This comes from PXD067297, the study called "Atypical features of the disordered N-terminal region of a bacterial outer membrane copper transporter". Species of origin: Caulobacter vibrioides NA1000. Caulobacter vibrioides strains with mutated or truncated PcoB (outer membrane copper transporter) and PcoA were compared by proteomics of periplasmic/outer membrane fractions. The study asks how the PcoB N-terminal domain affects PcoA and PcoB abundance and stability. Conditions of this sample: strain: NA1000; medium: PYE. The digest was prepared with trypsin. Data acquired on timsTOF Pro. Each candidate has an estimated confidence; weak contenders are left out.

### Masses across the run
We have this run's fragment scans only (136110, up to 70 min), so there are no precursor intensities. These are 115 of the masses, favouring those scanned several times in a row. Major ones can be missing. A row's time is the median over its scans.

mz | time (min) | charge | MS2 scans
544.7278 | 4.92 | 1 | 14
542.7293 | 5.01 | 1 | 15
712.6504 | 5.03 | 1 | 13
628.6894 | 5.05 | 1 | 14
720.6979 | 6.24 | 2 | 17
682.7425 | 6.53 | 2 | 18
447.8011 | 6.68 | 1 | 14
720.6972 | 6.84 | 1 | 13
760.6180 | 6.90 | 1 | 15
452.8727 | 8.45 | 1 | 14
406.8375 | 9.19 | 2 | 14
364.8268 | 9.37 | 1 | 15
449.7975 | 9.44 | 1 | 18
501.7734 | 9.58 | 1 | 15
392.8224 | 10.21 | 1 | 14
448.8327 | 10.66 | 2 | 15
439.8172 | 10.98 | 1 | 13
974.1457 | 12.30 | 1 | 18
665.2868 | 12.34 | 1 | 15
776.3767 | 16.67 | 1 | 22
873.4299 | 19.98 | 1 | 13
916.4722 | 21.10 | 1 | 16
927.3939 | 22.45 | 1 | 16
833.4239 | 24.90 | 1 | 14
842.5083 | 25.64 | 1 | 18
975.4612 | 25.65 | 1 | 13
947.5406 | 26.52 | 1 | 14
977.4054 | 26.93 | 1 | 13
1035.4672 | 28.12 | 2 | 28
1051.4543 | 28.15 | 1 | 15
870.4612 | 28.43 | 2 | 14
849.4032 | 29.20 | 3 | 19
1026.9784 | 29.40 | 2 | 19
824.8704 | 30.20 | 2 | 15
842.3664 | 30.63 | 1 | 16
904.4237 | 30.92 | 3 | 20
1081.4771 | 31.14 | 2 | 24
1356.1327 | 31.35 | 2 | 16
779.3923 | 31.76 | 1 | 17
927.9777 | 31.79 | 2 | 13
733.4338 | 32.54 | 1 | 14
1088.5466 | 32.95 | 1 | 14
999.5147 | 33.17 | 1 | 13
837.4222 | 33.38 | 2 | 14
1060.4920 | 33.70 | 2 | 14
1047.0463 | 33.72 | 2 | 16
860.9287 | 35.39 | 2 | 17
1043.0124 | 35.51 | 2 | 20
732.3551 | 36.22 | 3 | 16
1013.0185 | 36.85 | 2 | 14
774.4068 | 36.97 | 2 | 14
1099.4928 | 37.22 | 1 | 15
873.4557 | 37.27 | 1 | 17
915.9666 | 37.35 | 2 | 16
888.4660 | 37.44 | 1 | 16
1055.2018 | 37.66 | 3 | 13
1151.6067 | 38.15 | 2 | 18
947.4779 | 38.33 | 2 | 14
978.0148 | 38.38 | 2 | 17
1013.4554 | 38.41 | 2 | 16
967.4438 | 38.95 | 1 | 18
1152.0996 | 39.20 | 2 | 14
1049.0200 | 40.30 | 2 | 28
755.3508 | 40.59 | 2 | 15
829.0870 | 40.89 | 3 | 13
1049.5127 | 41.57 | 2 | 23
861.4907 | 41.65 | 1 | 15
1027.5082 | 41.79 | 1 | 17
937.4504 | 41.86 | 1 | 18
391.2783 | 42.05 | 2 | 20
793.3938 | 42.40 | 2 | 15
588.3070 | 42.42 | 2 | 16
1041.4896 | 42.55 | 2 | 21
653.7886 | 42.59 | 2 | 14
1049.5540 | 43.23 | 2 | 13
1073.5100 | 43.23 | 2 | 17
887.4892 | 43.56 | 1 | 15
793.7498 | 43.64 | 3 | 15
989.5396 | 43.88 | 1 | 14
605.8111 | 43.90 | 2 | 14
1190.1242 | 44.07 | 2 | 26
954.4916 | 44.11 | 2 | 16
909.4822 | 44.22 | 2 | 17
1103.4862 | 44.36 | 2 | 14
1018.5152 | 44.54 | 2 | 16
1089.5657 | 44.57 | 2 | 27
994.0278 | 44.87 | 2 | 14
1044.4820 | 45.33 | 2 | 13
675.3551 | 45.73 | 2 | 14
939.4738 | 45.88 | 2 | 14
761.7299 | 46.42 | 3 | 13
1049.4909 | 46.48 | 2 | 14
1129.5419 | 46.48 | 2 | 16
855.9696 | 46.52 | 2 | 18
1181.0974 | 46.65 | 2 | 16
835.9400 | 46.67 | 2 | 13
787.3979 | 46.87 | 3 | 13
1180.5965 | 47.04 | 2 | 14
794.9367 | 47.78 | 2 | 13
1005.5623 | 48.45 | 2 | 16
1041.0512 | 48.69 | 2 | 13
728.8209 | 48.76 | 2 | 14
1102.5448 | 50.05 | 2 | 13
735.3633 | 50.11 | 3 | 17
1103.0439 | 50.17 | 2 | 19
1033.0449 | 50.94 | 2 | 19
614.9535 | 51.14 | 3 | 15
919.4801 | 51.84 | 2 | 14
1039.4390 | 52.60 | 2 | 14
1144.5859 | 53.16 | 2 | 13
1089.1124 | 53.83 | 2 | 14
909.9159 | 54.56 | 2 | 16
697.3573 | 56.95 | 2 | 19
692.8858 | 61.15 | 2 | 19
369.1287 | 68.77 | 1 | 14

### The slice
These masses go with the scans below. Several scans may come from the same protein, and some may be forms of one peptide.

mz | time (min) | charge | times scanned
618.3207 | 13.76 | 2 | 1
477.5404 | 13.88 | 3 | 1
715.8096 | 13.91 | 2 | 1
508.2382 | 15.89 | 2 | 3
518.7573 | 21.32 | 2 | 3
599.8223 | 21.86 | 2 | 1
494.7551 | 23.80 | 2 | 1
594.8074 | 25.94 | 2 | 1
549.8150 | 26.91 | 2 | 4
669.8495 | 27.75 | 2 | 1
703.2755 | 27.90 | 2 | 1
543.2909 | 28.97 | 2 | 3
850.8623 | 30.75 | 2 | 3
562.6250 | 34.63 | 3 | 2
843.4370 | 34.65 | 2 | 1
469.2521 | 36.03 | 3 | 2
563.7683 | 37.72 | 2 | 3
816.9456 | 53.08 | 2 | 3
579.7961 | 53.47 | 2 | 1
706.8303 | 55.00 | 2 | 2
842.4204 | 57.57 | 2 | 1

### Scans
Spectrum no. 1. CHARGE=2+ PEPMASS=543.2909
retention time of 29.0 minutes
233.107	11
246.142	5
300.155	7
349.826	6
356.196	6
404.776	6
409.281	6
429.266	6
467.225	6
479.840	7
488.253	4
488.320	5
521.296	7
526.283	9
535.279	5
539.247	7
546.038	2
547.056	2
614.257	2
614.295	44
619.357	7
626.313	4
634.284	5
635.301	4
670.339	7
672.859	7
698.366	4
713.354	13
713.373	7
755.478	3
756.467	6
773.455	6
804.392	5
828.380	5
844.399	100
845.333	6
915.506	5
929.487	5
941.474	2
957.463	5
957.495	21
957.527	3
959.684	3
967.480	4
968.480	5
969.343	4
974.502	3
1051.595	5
Fragment matches: y6 = 844.399, y4 = 614.295, y7 = 957.495, y5 = 713.354, b5 = 619.357, internal VFYE = 539.247, y3 = 467.225, b3-NH3 = 356.196
Suggested sequence: KLMVFYER
Estimated probability: 99%

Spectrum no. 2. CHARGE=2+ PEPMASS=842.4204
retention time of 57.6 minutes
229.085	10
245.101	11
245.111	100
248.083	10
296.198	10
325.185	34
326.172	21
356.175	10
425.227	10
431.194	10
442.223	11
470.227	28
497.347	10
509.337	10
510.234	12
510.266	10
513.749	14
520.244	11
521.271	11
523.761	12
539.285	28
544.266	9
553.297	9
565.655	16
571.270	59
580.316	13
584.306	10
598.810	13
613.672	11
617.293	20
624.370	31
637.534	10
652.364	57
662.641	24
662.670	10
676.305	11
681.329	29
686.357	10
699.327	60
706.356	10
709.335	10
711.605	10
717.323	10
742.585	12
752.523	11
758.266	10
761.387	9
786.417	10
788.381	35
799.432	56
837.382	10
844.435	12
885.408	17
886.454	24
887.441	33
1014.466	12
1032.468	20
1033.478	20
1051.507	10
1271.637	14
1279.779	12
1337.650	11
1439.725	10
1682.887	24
Fragment matches: y2 = 245.111, y7 = 699.327, y6 = 571.270, b7 = 652.364, b8 = 799.432, b4 = 325.185, a7 = 624.370, y5 = 470.227, internal PID = 326.172, y9 isotope = 1033.478, y9 = 1032.468, y8 = 885.408, b12 = 1271.637, y9-H2O = 1014.466, b14 = 1439.725, b6 = 553.297
Suggested sequence: GGIPIDVFWQTGPAPE
Estimated probability: 99%

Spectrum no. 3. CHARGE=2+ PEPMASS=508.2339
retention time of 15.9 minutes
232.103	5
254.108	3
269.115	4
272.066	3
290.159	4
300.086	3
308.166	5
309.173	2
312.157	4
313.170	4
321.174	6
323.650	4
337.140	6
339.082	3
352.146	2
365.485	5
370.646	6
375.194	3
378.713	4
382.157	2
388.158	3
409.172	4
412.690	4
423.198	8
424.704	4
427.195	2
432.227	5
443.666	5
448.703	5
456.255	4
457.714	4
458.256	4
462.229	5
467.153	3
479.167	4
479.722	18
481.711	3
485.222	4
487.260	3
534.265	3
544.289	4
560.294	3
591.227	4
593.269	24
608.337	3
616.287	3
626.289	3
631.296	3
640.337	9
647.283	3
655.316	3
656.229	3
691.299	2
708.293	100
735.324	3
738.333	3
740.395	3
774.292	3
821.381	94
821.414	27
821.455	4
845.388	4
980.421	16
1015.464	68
Fragment matches: y6 = 708.293, y7 = 821.381, prec = 1015.464, y5 = 593.269, y8++ = 479.722, b4 = 423.198, b3 = 308.166, y4 = 462.229, b3-H2O = 290.159, y3 = 375.194
Suggested sequence: GHIDMSAER
Estimated probability: 99%

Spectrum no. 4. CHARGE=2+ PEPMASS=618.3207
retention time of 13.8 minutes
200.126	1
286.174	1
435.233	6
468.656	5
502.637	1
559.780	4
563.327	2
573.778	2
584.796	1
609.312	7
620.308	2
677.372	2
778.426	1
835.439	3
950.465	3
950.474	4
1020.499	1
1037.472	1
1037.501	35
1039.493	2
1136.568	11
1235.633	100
Fragment matches: prec = 1235.633, y9 = 1037.501, y10 = 1136.568, prec-H2O++ = 609.312, y3 = 435.233, y10-H2O++ = 559.780, y7 = 835.439, y8 = 950.465, y5 = 677.372, y4 = 563.327, y6 = 778.426, b3 = 286.174
Suggested sequence: VVSDGTNKPYR
Estimated probability: 99%

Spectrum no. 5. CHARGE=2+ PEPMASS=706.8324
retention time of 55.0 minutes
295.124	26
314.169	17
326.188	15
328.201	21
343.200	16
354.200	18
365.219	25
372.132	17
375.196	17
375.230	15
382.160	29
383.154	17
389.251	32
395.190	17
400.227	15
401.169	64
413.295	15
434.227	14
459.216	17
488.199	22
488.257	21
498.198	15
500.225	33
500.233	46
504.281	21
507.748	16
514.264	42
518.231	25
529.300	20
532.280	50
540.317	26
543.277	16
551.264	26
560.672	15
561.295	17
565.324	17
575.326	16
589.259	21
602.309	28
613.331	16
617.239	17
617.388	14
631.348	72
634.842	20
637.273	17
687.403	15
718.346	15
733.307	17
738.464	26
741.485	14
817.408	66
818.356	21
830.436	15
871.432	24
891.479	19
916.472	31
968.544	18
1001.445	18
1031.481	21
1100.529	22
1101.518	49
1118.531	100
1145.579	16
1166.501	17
Fragment matches: b11 = 1118.531, b6 = 631.348, b8 = 817.408, b5 = 532.280, b5-H2O = 514.264, b9 = 916.472, y3 = 382.160, y2 = 295.124, b11-H2O = 1100.529, a5 = 504.281, y11 = 1166.501, b6-H2O = 613.331
Suggested sequence: VFGLDVADVDSFE
Estimated probability: 99%

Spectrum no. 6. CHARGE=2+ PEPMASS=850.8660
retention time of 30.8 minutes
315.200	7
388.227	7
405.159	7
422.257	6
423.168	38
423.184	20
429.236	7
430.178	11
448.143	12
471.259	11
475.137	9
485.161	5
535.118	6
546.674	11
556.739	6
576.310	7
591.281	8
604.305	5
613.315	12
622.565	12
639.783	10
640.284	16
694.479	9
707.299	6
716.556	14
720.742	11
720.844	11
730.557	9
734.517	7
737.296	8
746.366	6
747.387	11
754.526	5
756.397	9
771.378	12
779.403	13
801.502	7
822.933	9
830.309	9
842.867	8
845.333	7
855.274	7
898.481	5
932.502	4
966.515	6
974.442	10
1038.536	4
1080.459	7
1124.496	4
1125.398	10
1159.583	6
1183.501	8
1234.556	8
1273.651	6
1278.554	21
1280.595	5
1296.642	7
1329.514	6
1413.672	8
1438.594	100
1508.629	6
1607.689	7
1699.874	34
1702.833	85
Fragment matches: y12 = 1438.594, b3 = 423.168, y11 = 1278.554, b9 = 1125.398, y11++ = 639.783, b3-H2O = 405.159, y5 = 576.310, b11 = 1329.514, y9 = 1124.496
Suggested sequence: YVC(+57.02)PGC(+57.02)DC(+57.02)IFGPQK
Estimated probability: 90%

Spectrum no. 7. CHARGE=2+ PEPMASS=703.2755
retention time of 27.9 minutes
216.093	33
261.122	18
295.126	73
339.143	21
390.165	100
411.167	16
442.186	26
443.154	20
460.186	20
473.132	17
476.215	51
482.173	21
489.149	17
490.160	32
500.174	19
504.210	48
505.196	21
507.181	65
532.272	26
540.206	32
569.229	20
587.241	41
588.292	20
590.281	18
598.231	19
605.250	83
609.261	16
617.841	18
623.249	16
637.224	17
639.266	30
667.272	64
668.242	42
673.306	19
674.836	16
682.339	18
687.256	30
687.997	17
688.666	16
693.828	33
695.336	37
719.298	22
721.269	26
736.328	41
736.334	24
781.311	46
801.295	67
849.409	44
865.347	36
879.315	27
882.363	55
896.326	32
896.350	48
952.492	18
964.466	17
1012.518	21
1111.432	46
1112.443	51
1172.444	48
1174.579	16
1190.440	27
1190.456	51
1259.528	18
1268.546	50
Fragment matches: internal PYE = 390.165, b5 = 605.250, y2 = 295.126, y6 = 801.295, y4-NH3 = 507.181, internal PYENY = 667.272, b7 = 882.363, b4 = 476.215, b9 isotope = 1112.443, y9 = 1190.456, y9-H2O = 1172.444, internal PYENYN = 781.311, b9 = 1111.432, b5-H2O = 587.241, b7-NH3 = 865.347, b2 = 216.093, internal YNDF = 540.206, y5 = 687.256, b6 = 719.298
Suggested sequence: SQPYENYNDFE
Estimated probability: 99%

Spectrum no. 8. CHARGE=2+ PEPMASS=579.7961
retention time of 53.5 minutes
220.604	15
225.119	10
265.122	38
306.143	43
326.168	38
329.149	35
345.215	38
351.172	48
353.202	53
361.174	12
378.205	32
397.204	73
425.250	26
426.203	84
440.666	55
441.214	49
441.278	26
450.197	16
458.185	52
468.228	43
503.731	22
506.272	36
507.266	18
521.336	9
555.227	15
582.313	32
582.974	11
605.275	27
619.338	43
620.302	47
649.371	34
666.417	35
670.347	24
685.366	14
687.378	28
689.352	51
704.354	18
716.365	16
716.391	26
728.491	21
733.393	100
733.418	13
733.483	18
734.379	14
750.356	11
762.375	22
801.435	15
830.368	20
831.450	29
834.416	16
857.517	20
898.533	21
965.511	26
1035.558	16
Fragment matches: b6 = 733.393, y3 = 426.203, b5 = 620.302, b2 = 265.122, y2 = 329.149, b3 = 378.205, b6-NH3 = 716.365
Suggested sequence: TYLQNIPYF
Estimated probability: 99%

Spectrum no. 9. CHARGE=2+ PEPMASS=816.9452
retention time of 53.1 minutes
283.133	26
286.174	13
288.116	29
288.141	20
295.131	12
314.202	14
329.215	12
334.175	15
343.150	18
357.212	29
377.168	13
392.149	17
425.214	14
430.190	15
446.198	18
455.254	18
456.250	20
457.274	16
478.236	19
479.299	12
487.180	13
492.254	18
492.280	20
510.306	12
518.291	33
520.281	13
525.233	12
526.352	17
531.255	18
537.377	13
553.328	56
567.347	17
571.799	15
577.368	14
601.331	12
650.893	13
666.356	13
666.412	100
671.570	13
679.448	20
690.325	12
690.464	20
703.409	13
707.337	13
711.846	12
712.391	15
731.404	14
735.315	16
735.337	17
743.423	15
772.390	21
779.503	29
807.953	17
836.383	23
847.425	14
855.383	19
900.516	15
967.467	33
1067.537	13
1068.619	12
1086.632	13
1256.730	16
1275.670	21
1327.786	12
Fragment matches: b7 = 666.412, y10 = 967.467, y3-H2O = 288.116, b8 = 779.503, b4 = 357.212, y9-H2O = 836.383, b6 = 567.347, prec-H2O++ = 807.953, b13 = 1256.730, internal YVA = 334.175, y5-H2O = 430.190, y4 = 377.168, b11 = 1086.632, b3 = 286.174, b11-H2O = 1068.619, b14 = 1327.786
Suggested sequence: ITAAPLVLGSYVAAGTE
Estimated probability: 99%

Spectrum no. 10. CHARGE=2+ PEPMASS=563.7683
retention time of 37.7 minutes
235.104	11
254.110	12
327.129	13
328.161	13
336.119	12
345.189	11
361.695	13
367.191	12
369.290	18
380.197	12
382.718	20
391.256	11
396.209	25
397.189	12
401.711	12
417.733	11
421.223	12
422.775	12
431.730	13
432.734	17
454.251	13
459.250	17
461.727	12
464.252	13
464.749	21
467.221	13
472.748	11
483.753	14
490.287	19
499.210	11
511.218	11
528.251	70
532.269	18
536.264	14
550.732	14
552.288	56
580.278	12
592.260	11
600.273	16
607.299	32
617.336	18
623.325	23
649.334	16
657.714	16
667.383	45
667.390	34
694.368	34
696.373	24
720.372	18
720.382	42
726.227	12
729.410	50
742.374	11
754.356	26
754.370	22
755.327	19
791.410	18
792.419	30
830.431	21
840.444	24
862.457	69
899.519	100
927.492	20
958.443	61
Fragment matches: y10++ = 528.251, b9 = 862.457, y9 = 958.443, b7 = 720.382, b6 = 607.299, y7 = 754.356, b8++ = 396.209, b8 = 791.410, internal PGFPH = 536.264, b9++ = 431.730, y3 = 336.119
Suggested sequence: APGFPHLAAMD
Estimated probability: 99%

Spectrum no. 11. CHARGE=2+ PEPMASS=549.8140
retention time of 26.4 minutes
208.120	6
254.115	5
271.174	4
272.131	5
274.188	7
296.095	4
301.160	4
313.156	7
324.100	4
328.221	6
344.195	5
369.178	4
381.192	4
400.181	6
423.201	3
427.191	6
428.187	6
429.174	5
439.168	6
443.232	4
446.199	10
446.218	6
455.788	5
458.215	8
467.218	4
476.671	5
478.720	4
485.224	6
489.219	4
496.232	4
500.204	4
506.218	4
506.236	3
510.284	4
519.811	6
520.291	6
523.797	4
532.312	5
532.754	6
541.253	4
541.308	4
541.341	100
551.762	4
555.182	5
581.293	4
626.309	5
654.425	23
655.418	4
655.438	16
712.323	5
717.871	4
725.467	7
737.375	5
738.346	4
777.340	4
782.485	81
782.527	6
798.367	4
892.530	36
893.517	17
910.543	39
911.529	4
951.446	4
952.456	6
Fragment matches: y5 = 541.341, y8 = 782.485, y9 = 910.543, y6 = 654.425, y9-NH3 = 893.517, y7 = 725.467, y2 = 274.188, b5-H2O = 427.191, y5++ = 271.174, prec-NH3++ = 541.308, b6-NH3 = 541.253
Suggested sequence: TSQGALPAVVR
Estimated probability: 99%

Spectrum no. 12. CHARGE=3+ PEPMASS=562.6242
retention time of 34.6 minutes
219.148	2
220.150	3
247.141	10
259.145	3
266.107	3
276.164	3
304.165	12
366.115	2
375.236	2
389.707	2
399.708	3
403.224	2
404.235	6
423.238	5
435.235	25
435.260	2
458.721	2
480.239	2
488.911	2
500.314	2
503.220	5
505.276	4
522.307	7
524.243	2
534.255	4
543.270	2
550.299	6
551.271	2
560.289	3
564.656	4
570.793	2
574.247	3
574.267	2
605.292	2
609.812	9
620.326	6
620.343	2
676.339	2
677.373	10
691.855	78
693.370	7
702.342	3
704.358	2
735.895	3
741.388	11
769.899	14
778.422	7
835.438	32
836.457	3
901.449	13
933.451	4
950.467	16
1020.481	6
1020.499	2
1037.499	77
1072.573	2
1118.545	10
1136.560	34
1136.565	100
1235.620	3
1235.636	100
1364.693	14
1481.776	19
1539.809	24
Against scan 4, this peptide measures about 450.22 Da heavier. Recurring here: scan 4's y3, y5, y6, y7, y8, y9 and y10.
Fragment matches: y10 = 1136.565, y11 = 1235.636, y12++ = 691.855, y9 = 1037.499, y7 = 835.438, y3 = 435.235, y13 = 1481.776, y8 = 950.467, y12-H2O = 1364.693, y14++ = 769.899, b3 = 304.165, y13++ = 741.388, internal VF = 247.141, y10-H2O = 1118.545, y5 = 677.373, y11-NH3++ = 609.812, a5 = 522.307, y6 = 778.422, b5 = 550.299, y9-NH3 = 1020.481, internal VF-CO = 219.148
Suggested sequence: FGVFVVSDGTNKPYR
Estimated probability: 99%

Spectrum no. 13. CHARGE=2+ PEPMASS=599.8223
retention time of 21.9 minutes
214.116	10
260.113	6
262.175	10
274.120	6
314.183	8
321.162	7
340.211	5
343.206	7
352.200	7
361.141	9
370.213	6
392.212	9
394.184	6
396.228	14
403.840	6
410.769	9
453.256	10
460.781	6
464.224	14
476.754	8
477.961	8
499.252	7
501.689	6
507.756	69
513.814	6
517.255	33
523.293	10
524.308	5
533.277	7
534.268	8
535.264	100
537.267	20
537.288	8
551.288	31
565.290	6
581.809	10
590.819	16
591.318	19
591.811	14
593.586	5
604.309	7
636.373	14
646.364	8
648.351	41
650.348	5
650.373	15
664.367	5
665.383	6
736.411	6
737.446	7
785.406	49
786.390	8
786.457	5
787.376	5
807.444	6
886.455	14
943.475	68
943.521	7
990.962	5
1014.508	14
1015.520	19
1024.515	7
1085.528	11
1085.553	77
Fragment matches: y5 = 535.264, y11 = 1085.553, y10++ = 507.756, y9 = 943.475, y7 = 785.406, y6 = 648.351, y5-H2O = 517.255, b6 = 551.288, prec-NH3++ = 591.318, prec-H2O++ = 590.819, b5-H2O = 396.228, y4 = 464.224, y8 = 886.455, y10 = 1014.508, a6 = 523.293, y11-H2O++ = 534.268, b7-H2O = 646.364, y10-NH3++ = 499.252, b6-H2O = 533.277, b11 = 1024.515, internal AAM = 274.120, b7 = 664.367
Suggested sequence: LAAGTHLAAMSR
Estimated probability: 99%

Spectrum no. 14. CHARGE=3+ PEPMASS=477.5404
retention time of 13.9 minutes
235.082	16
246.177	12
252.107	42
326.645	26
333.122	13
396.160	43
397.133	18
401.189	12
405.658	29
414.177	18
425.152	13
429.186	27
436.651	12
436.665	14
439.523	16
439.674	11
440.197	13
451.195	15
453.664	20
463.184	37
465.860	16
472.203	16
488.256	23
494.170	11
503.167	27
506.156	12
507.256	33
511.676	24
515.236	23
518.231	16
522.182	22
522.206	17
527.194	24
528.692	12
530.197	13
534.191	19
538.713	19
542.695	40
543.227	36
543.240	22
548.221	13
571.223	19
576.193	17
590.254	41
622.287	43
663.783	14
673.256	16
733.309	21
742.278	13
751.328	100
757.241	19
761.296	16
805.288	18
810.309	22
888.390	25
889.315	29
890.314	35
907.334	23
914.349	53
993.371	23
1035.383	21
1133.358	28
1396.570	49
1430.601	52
Fragment matches: y6 = 751.328, prec = 1430.601, b4 = 396.160, y5 = 622.287, b2 = 252.107, y10++ = 590.254, b9++ = 542.695, b5 = 543.227, y4 = 507.256, internal HGSF = 429.186, y7 = 888.390, a5 = 515.236, b8-NH3 = 907.334, y6-H2O = 733.309, internal FHE = 414.177, y11+++ = 439.523, b2-NH3 = 235.082, y8++ = 518.231, internal EDC(+57.02)T = 506.156, y2 = 246.177
Suggested sequence: NHGSFHEDC(+57.02)TVK
Estimated probability: 99%

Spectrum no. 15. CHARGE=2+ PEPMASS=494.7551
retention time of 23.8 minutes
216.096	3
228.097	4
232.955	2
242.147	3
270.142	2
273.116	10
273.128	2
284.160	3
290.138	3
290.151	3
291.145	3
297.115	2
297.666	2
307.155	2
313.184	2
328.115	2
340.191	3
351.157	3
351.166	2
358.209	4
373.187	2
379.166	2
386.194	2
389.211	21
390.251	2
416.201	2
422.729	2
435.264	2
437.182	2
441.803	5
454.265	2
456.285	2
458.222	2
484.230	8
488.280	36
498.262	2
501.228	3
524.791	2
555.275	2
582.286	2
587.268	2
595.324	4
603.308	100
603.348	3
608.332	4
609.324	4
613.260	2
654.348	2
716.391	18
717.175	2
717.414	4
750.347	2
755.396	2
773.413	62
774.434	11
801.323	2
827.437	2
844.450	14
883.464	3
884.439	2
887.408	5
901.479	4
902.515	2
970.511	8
Fragment matches: y5 = 603.308, y7 = 773.413, y4 = 488.280, y3 = 389.211, y6 = 716.391, y8 = 844.450, b4 = 273.116, y9 = 901.479, b3 = 216.096, internal AGL = 242.147, y9-H2O = 883.464, b6 = 501.228, y9-NH3 = 884.439, y8++ = 422.729, y7-H2O = 755.396, b7-H2O = 582.286
Suggested sequence: SGAGLDVVDR
Estimated probability: 99%

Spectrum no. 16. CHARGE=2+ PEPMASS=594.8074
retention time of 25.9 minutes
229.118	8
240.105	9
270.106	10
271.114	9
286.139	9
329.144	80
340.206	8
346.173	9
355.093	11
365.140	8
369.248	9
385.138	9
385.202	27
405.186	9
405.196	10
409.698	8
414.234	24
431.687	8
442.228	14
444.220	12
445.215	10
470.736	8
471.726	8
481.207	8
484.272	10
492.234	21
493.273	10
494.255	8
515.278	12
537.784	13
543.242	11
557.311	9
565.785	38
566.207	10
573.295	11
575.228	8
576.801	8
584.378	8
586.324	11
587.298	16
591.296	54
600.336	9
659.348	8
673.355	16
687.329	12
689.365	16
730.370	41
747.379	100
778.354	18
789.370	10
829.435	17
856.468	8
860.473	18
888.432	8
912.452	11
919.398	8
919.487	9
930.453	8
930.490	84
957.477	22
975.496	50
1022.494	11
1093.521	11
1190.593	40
Fragment matches: y7 = 747.379, b3 = 329.144, y5 = 591.296, y9 = 975.496, a4 = 414.234, y9-H2O = 957.477, y8 = 860.473, b4 = 442.228, y10++ = 537.784, y3 = 405.196, internal DIG = 286.139, internal IGVV = 369.248
Suggested sequence: NVDIGVVSKEE
Estimated probability: 99%

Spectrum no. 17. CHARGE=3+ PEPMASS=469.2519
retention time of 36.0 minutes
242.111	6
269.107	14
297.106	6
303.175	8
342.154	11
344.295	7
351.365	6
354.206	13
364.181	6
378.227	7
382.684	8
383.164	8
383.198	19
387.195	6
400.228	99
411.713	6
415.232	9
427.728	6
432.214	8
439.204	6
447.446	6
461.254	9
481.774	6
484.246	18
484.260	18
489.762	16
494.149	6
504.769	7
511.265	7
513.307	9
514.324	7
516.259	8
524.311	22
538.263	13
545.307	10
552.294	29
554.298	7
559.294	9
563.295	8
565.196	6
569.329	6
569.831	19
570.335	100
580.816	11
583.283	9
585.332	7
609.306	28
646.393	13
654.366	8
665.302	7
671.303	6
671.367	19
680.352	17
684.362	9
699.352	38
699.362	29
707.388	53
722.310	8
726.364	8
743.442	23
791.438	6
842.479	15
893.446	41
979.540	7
Fragment matches: y6 = 570.335, y4 = 400.228, y7 = 707.388, b8 = 893.446, b6 = 699.362, b5 = 552.294, y4-NH3 = 383.198, a6 = 671.367, b2 = 269.107, y7++ = 354.206, internal FHG = 342.154, b11++ = 580.816, y5 = 513.307, y3 = 303.175, y8++ = 427.728, b3-H2O = 364.181, b4 = 439.204, y11++ = 569.329
Suggested sequence: HMLGLFHGLPGAR
Estimated probability: 99%

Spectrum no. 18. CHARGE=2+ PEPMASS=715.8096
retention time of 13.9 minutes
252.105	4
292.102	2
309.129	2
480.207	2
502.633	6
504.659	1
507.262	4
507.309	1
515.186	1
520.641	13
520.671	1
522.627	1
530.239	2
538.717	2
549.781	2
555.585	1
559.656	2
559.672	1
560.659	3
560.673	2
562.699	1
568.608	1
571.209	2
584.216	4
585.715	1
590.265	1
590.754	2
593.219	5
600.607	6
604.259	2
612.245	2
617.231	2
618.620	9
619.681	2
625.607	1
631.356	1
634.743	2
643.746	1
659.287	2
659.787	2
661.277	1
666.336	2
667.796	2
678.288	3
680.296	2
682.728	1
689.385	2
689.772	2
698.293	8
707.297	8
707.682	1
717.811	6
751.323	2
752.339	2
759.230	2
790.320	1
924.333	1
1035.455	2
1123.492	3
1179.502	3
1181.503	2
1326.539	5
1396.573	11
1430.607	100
Same neutral mass as scan 14, at another charge and at about the same time. Shared peaks include scan 14's b2, y4, y6 and y10++.
Fragment matches: prec = 1430.607, prec-NH3++ = 707.297, b10++ = 593.219, b10-H2O++ = 584.216, b2 = 252.105, y4 = 507.262, y10 = 1179.502, y8 = 1035.455, b3-NH3 = 292.102, y6 = 751.323, b6 = 680.296, b3 = 309.129, y10++ = 590.265
Suggested sequence: NHGSFHEDC(+57.02)TVK
Estimated probability: 90%

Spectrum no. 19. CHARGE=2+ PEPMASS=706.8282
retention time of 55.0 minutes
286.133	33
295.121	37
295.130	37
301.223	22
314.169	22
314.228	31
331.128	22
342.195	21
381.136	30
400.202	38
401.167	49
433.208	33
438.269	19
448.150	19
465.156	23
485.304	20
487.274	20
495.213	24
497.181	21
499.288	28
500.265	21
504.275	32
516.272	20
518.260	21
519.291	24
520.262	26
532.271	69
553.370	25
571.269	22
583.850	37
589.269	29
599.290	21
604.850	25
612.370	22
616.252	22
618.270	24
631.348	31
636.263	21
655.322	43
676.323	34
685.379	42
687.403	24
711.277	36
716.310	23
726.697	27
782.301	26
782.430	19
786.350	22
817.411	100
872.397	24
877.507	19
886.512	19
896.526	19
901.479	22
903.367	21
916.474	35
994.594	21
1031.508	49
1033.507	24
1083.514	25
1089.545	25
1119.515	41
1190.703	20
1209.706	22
The same precursor as scan 5 and at about the same time. The peaks in common include scan 5's b5, b6, b8, b9 and y2.
Fragment matches: b8 = 817.411, b5 = 532.271, internal DVAD = 401.167, b10 = 1031.508, y2 = 295.130, y6 = 711.277, b9 = 916.474, internal FGLD = 433.208, b6 = 631.348, y4 = 497.181
Suggested sequence: VFGLDVADVDSFE
Estimated probability: 99%

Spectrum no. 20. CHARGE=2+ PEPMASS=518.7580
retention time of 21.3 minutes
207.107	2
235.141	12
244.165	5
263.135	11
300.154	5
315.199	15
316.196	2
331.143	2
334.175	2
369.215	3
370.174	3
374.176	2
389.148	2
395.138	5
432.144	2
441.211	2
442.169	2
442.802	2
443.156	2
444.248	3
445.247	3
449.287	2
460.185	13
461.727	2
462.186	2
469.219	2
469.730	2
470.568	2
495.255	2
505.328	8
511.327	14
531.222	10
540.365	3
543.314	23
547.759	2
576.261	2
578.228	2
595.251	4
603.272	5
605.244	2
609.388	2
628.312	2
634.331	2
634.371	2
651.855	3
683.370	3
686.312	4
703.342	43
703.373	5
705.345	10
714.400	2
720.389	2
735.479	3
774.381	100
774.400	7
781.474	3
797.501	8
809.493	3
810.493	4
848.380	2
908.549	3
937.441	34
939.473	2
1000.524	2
Fragment matches: y7 = 774.381, y6 = 703.342, y8 = 937.441, y5 = 543.314, y3 = 315.199, internal AC(+57.02)VE = 460.185, a2 = 235.141, b2 = 263.135, internal YAC(+57.02) = 395.138, internal VEA = 300.154, y2 = 244.165, y6-NH3 = 686.312, y4 = 444.248, internal AC(+57.02)V = 331.143, y8++ = 469.219, b3 = 334.175, internal C(+57.02)VE = 389.148
Suggested sequence: VYAC(+57.02)VEAPK
Estimated probability: 99%

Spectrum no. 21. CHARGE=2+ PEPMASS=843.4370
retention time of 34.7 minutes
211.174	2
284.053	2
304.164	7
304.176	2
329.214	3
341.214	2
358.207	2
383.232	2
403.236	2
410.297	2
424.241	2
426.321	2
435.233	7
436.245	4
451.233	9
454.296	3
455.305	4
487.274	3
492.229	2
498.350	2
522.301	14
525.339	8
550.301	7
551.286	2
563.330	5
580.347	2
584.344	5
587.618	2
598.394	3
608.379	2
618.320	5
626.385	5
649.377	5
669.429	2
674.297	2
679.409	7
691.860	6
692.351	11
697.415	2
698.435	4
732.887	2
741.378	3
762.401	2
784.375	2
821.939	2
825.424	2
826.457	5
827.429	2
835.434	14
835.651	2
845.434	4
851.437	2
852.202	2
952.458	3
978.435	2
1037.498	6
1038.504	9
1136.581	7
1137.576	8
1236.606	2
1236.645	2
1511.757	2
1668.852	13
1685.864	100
Same neutral mass as scan 12, in a different charge state and at about the same time. Shared peaks include that scan's b3, b5, y3, y7, y9, y10, y12++ and y13++.
Fragment matches: prec = 1685.864, y7 = 835.434, b4 = 451.233, y10 isotope = 1137.576, y10 = 1136.581, y3 = 435.233, b5 = 550.301, b3 = 304.164, y9 = 1037.498, y12++ = 691.860, y4 = 563.330, b6 = 649.377, y11++ = 618.320, y13++ = 741.378, b8 = 851.437, b14 = 1511.757, y13-NH3++ = 732.887, internal GVFV = 403.236
Suggested sequence: FGVFVVSDGTNKPYR
Estimated probability: 99%

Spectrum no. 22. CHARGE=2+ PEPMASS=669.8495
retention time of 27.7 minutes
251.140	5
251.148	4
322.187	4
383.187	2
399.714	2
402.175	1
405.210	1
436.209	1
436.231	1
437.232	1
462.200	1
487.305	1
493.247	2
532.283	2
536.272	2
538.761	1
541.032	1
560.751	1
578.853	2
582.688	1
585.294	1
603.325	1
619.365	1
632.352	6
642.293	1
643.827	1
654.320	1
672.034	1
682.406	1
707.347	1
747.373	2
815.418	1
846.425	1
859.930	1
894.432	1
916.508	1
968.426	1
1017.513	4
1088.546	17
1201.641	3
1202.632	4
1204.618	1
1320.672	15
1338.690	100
Fragment matches: prec = 1338.690, y11 = 1088.546, y6 = 632.352, b2 = 251.148, b3 = 322.187, y10 = 1017.513, y12 = 1201.641, b5 = 493.247, y7 = 747.373, y11-NH3++ = 536.272, b4 = 436.231, b7 = 707.347, b9-NH3 = 846.425
Suggested sequence: HLANGVDGVMLGR
Estimated probability: 99%

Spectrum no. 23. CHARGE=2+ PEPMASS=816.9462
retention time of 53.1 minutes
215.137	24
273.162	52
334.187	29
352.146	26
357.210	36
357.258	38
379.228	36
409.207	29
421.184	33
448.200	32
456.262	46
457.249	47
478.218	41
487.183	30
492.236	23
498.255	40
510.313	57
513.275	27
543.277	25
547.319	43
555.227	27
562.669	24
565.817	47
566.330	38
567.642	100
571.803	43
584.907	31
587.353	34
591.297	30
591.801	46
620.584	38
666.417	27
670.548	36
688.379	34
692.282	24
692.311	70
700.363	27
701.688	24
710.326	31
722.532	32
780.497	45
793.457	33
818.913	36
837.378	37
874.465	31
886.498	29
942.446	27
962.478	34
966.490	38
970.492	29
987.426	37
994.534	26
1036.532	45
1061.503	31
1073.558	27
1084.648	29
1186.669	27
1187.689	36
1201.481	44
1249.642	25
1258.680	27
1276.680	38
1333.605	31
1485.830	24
Fragment matches: y7-H2O = 692.311, y13 = 1276.680, b4 = 357.210, y5 = 448.200, y7 = 710.326, b7 = 666.417, y13-H2O = 1258.680, b2 = 215.137, b16 = 1485.830
Suggested sequence: ITAAPLVLGSYVAAGTE
Estimated probability: 50%

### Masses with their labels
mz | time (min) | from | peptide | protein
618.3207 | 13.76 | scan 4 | VVSDGTNKPYR | nuoD
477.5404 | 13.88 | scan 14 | NHGSFHEDC(+57.02)TVK | queF
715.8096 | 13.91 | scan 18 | NHGSFHEDC(+57.02)TVK | queF
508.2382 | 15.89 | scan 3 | GHIDMSAER | Nickel-cobalt-cadmium resistance protein NccB (A0A0H3CAR8)
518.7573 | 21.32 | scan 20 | VYAC(+57.02)VEAPK | nuoD
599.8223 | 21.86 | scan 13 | LAAGTHLAAMSR | dusA
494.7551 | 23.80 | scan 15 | SGAGLDVVDR | dusA
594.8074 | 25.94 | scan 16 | NVDIGVVSKEE | nuoD
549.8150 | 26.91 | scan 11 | TSQGALPAVVR | Nickel-cobalt-cadmium resistance protein NccB (A0A0H3CAR8)
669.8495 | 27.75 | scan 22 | HLANGVDGVMLGR | dusA
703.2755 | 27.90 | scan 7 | SQPYENYNDFE | nuoD
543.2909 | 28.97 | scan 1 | KLMVFYER | nuoD
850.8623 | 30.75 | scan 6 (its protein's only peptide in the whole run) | YVC(+57.02)PGC(+57.02)DC(+57.02)IFGPQK | Methyltransferase (A0A0H3C8W5) (rests on one peptide)
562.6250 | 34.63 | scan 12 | FGVFVVSDGTNKPYR | nuoD
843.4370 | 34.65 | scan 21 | FGVFVVSDGTNKPYR | nuoD
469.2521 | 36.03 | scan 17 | HMLGLFHGLPGAR | dusA
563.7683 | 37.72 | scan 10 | APGFPHLAAMD | nuoD
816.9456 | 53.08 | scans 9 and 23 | ITAAPLVLGSYVAAGTE | Nickel-cobalt-cadmium resistance protein NccB (A0A0H3CAR8)
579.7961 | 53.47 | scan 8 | TYLQNIPYF | nuoD
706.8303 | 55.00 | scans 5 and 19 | VFGLDVADVDSFE | dusA
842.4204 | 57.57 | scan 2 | GGIPIDVFWQTGPAPE | queF

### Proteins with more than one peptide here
- Scans 1, 4, 7, 8, 10, 12, 16, 20 and 21: 8 peptides of NADH-quinone oxidoreductase subunit D (nuoD, Q9A6X4). These scans cover residues 61-69, 142-149, 205-215, 238-248, 331-339, 342-356 and 361-371 of its 398 residues.
- Scans 2, 14 and 18: 2 peptides of NADPH-dependent 7-cyano-7-deazaguanine reductase (queF, B8H0X4). These scans cover residues 85-96 and 120-135 of its 151 residues.
- Scans 3, 9 and 11: 3 peptides of Nickel-cobalt-cadmium resistance protein NccB (CCNA_02807, A0A0H3CAR8). These scans cover residues 74-82, 232-248 and 282-292 of its 411 residues. Scan 23 may belong here too.
- Scans 5, 13, 15, 17, 19 and 22: 5 peptides of tRNA-dihydrouridine(20/20a) synthase (dusA, A0A0H3C7X0). These scans cover residues 222-234, 250-262, 275-299 and 312-321 of its 341 residues.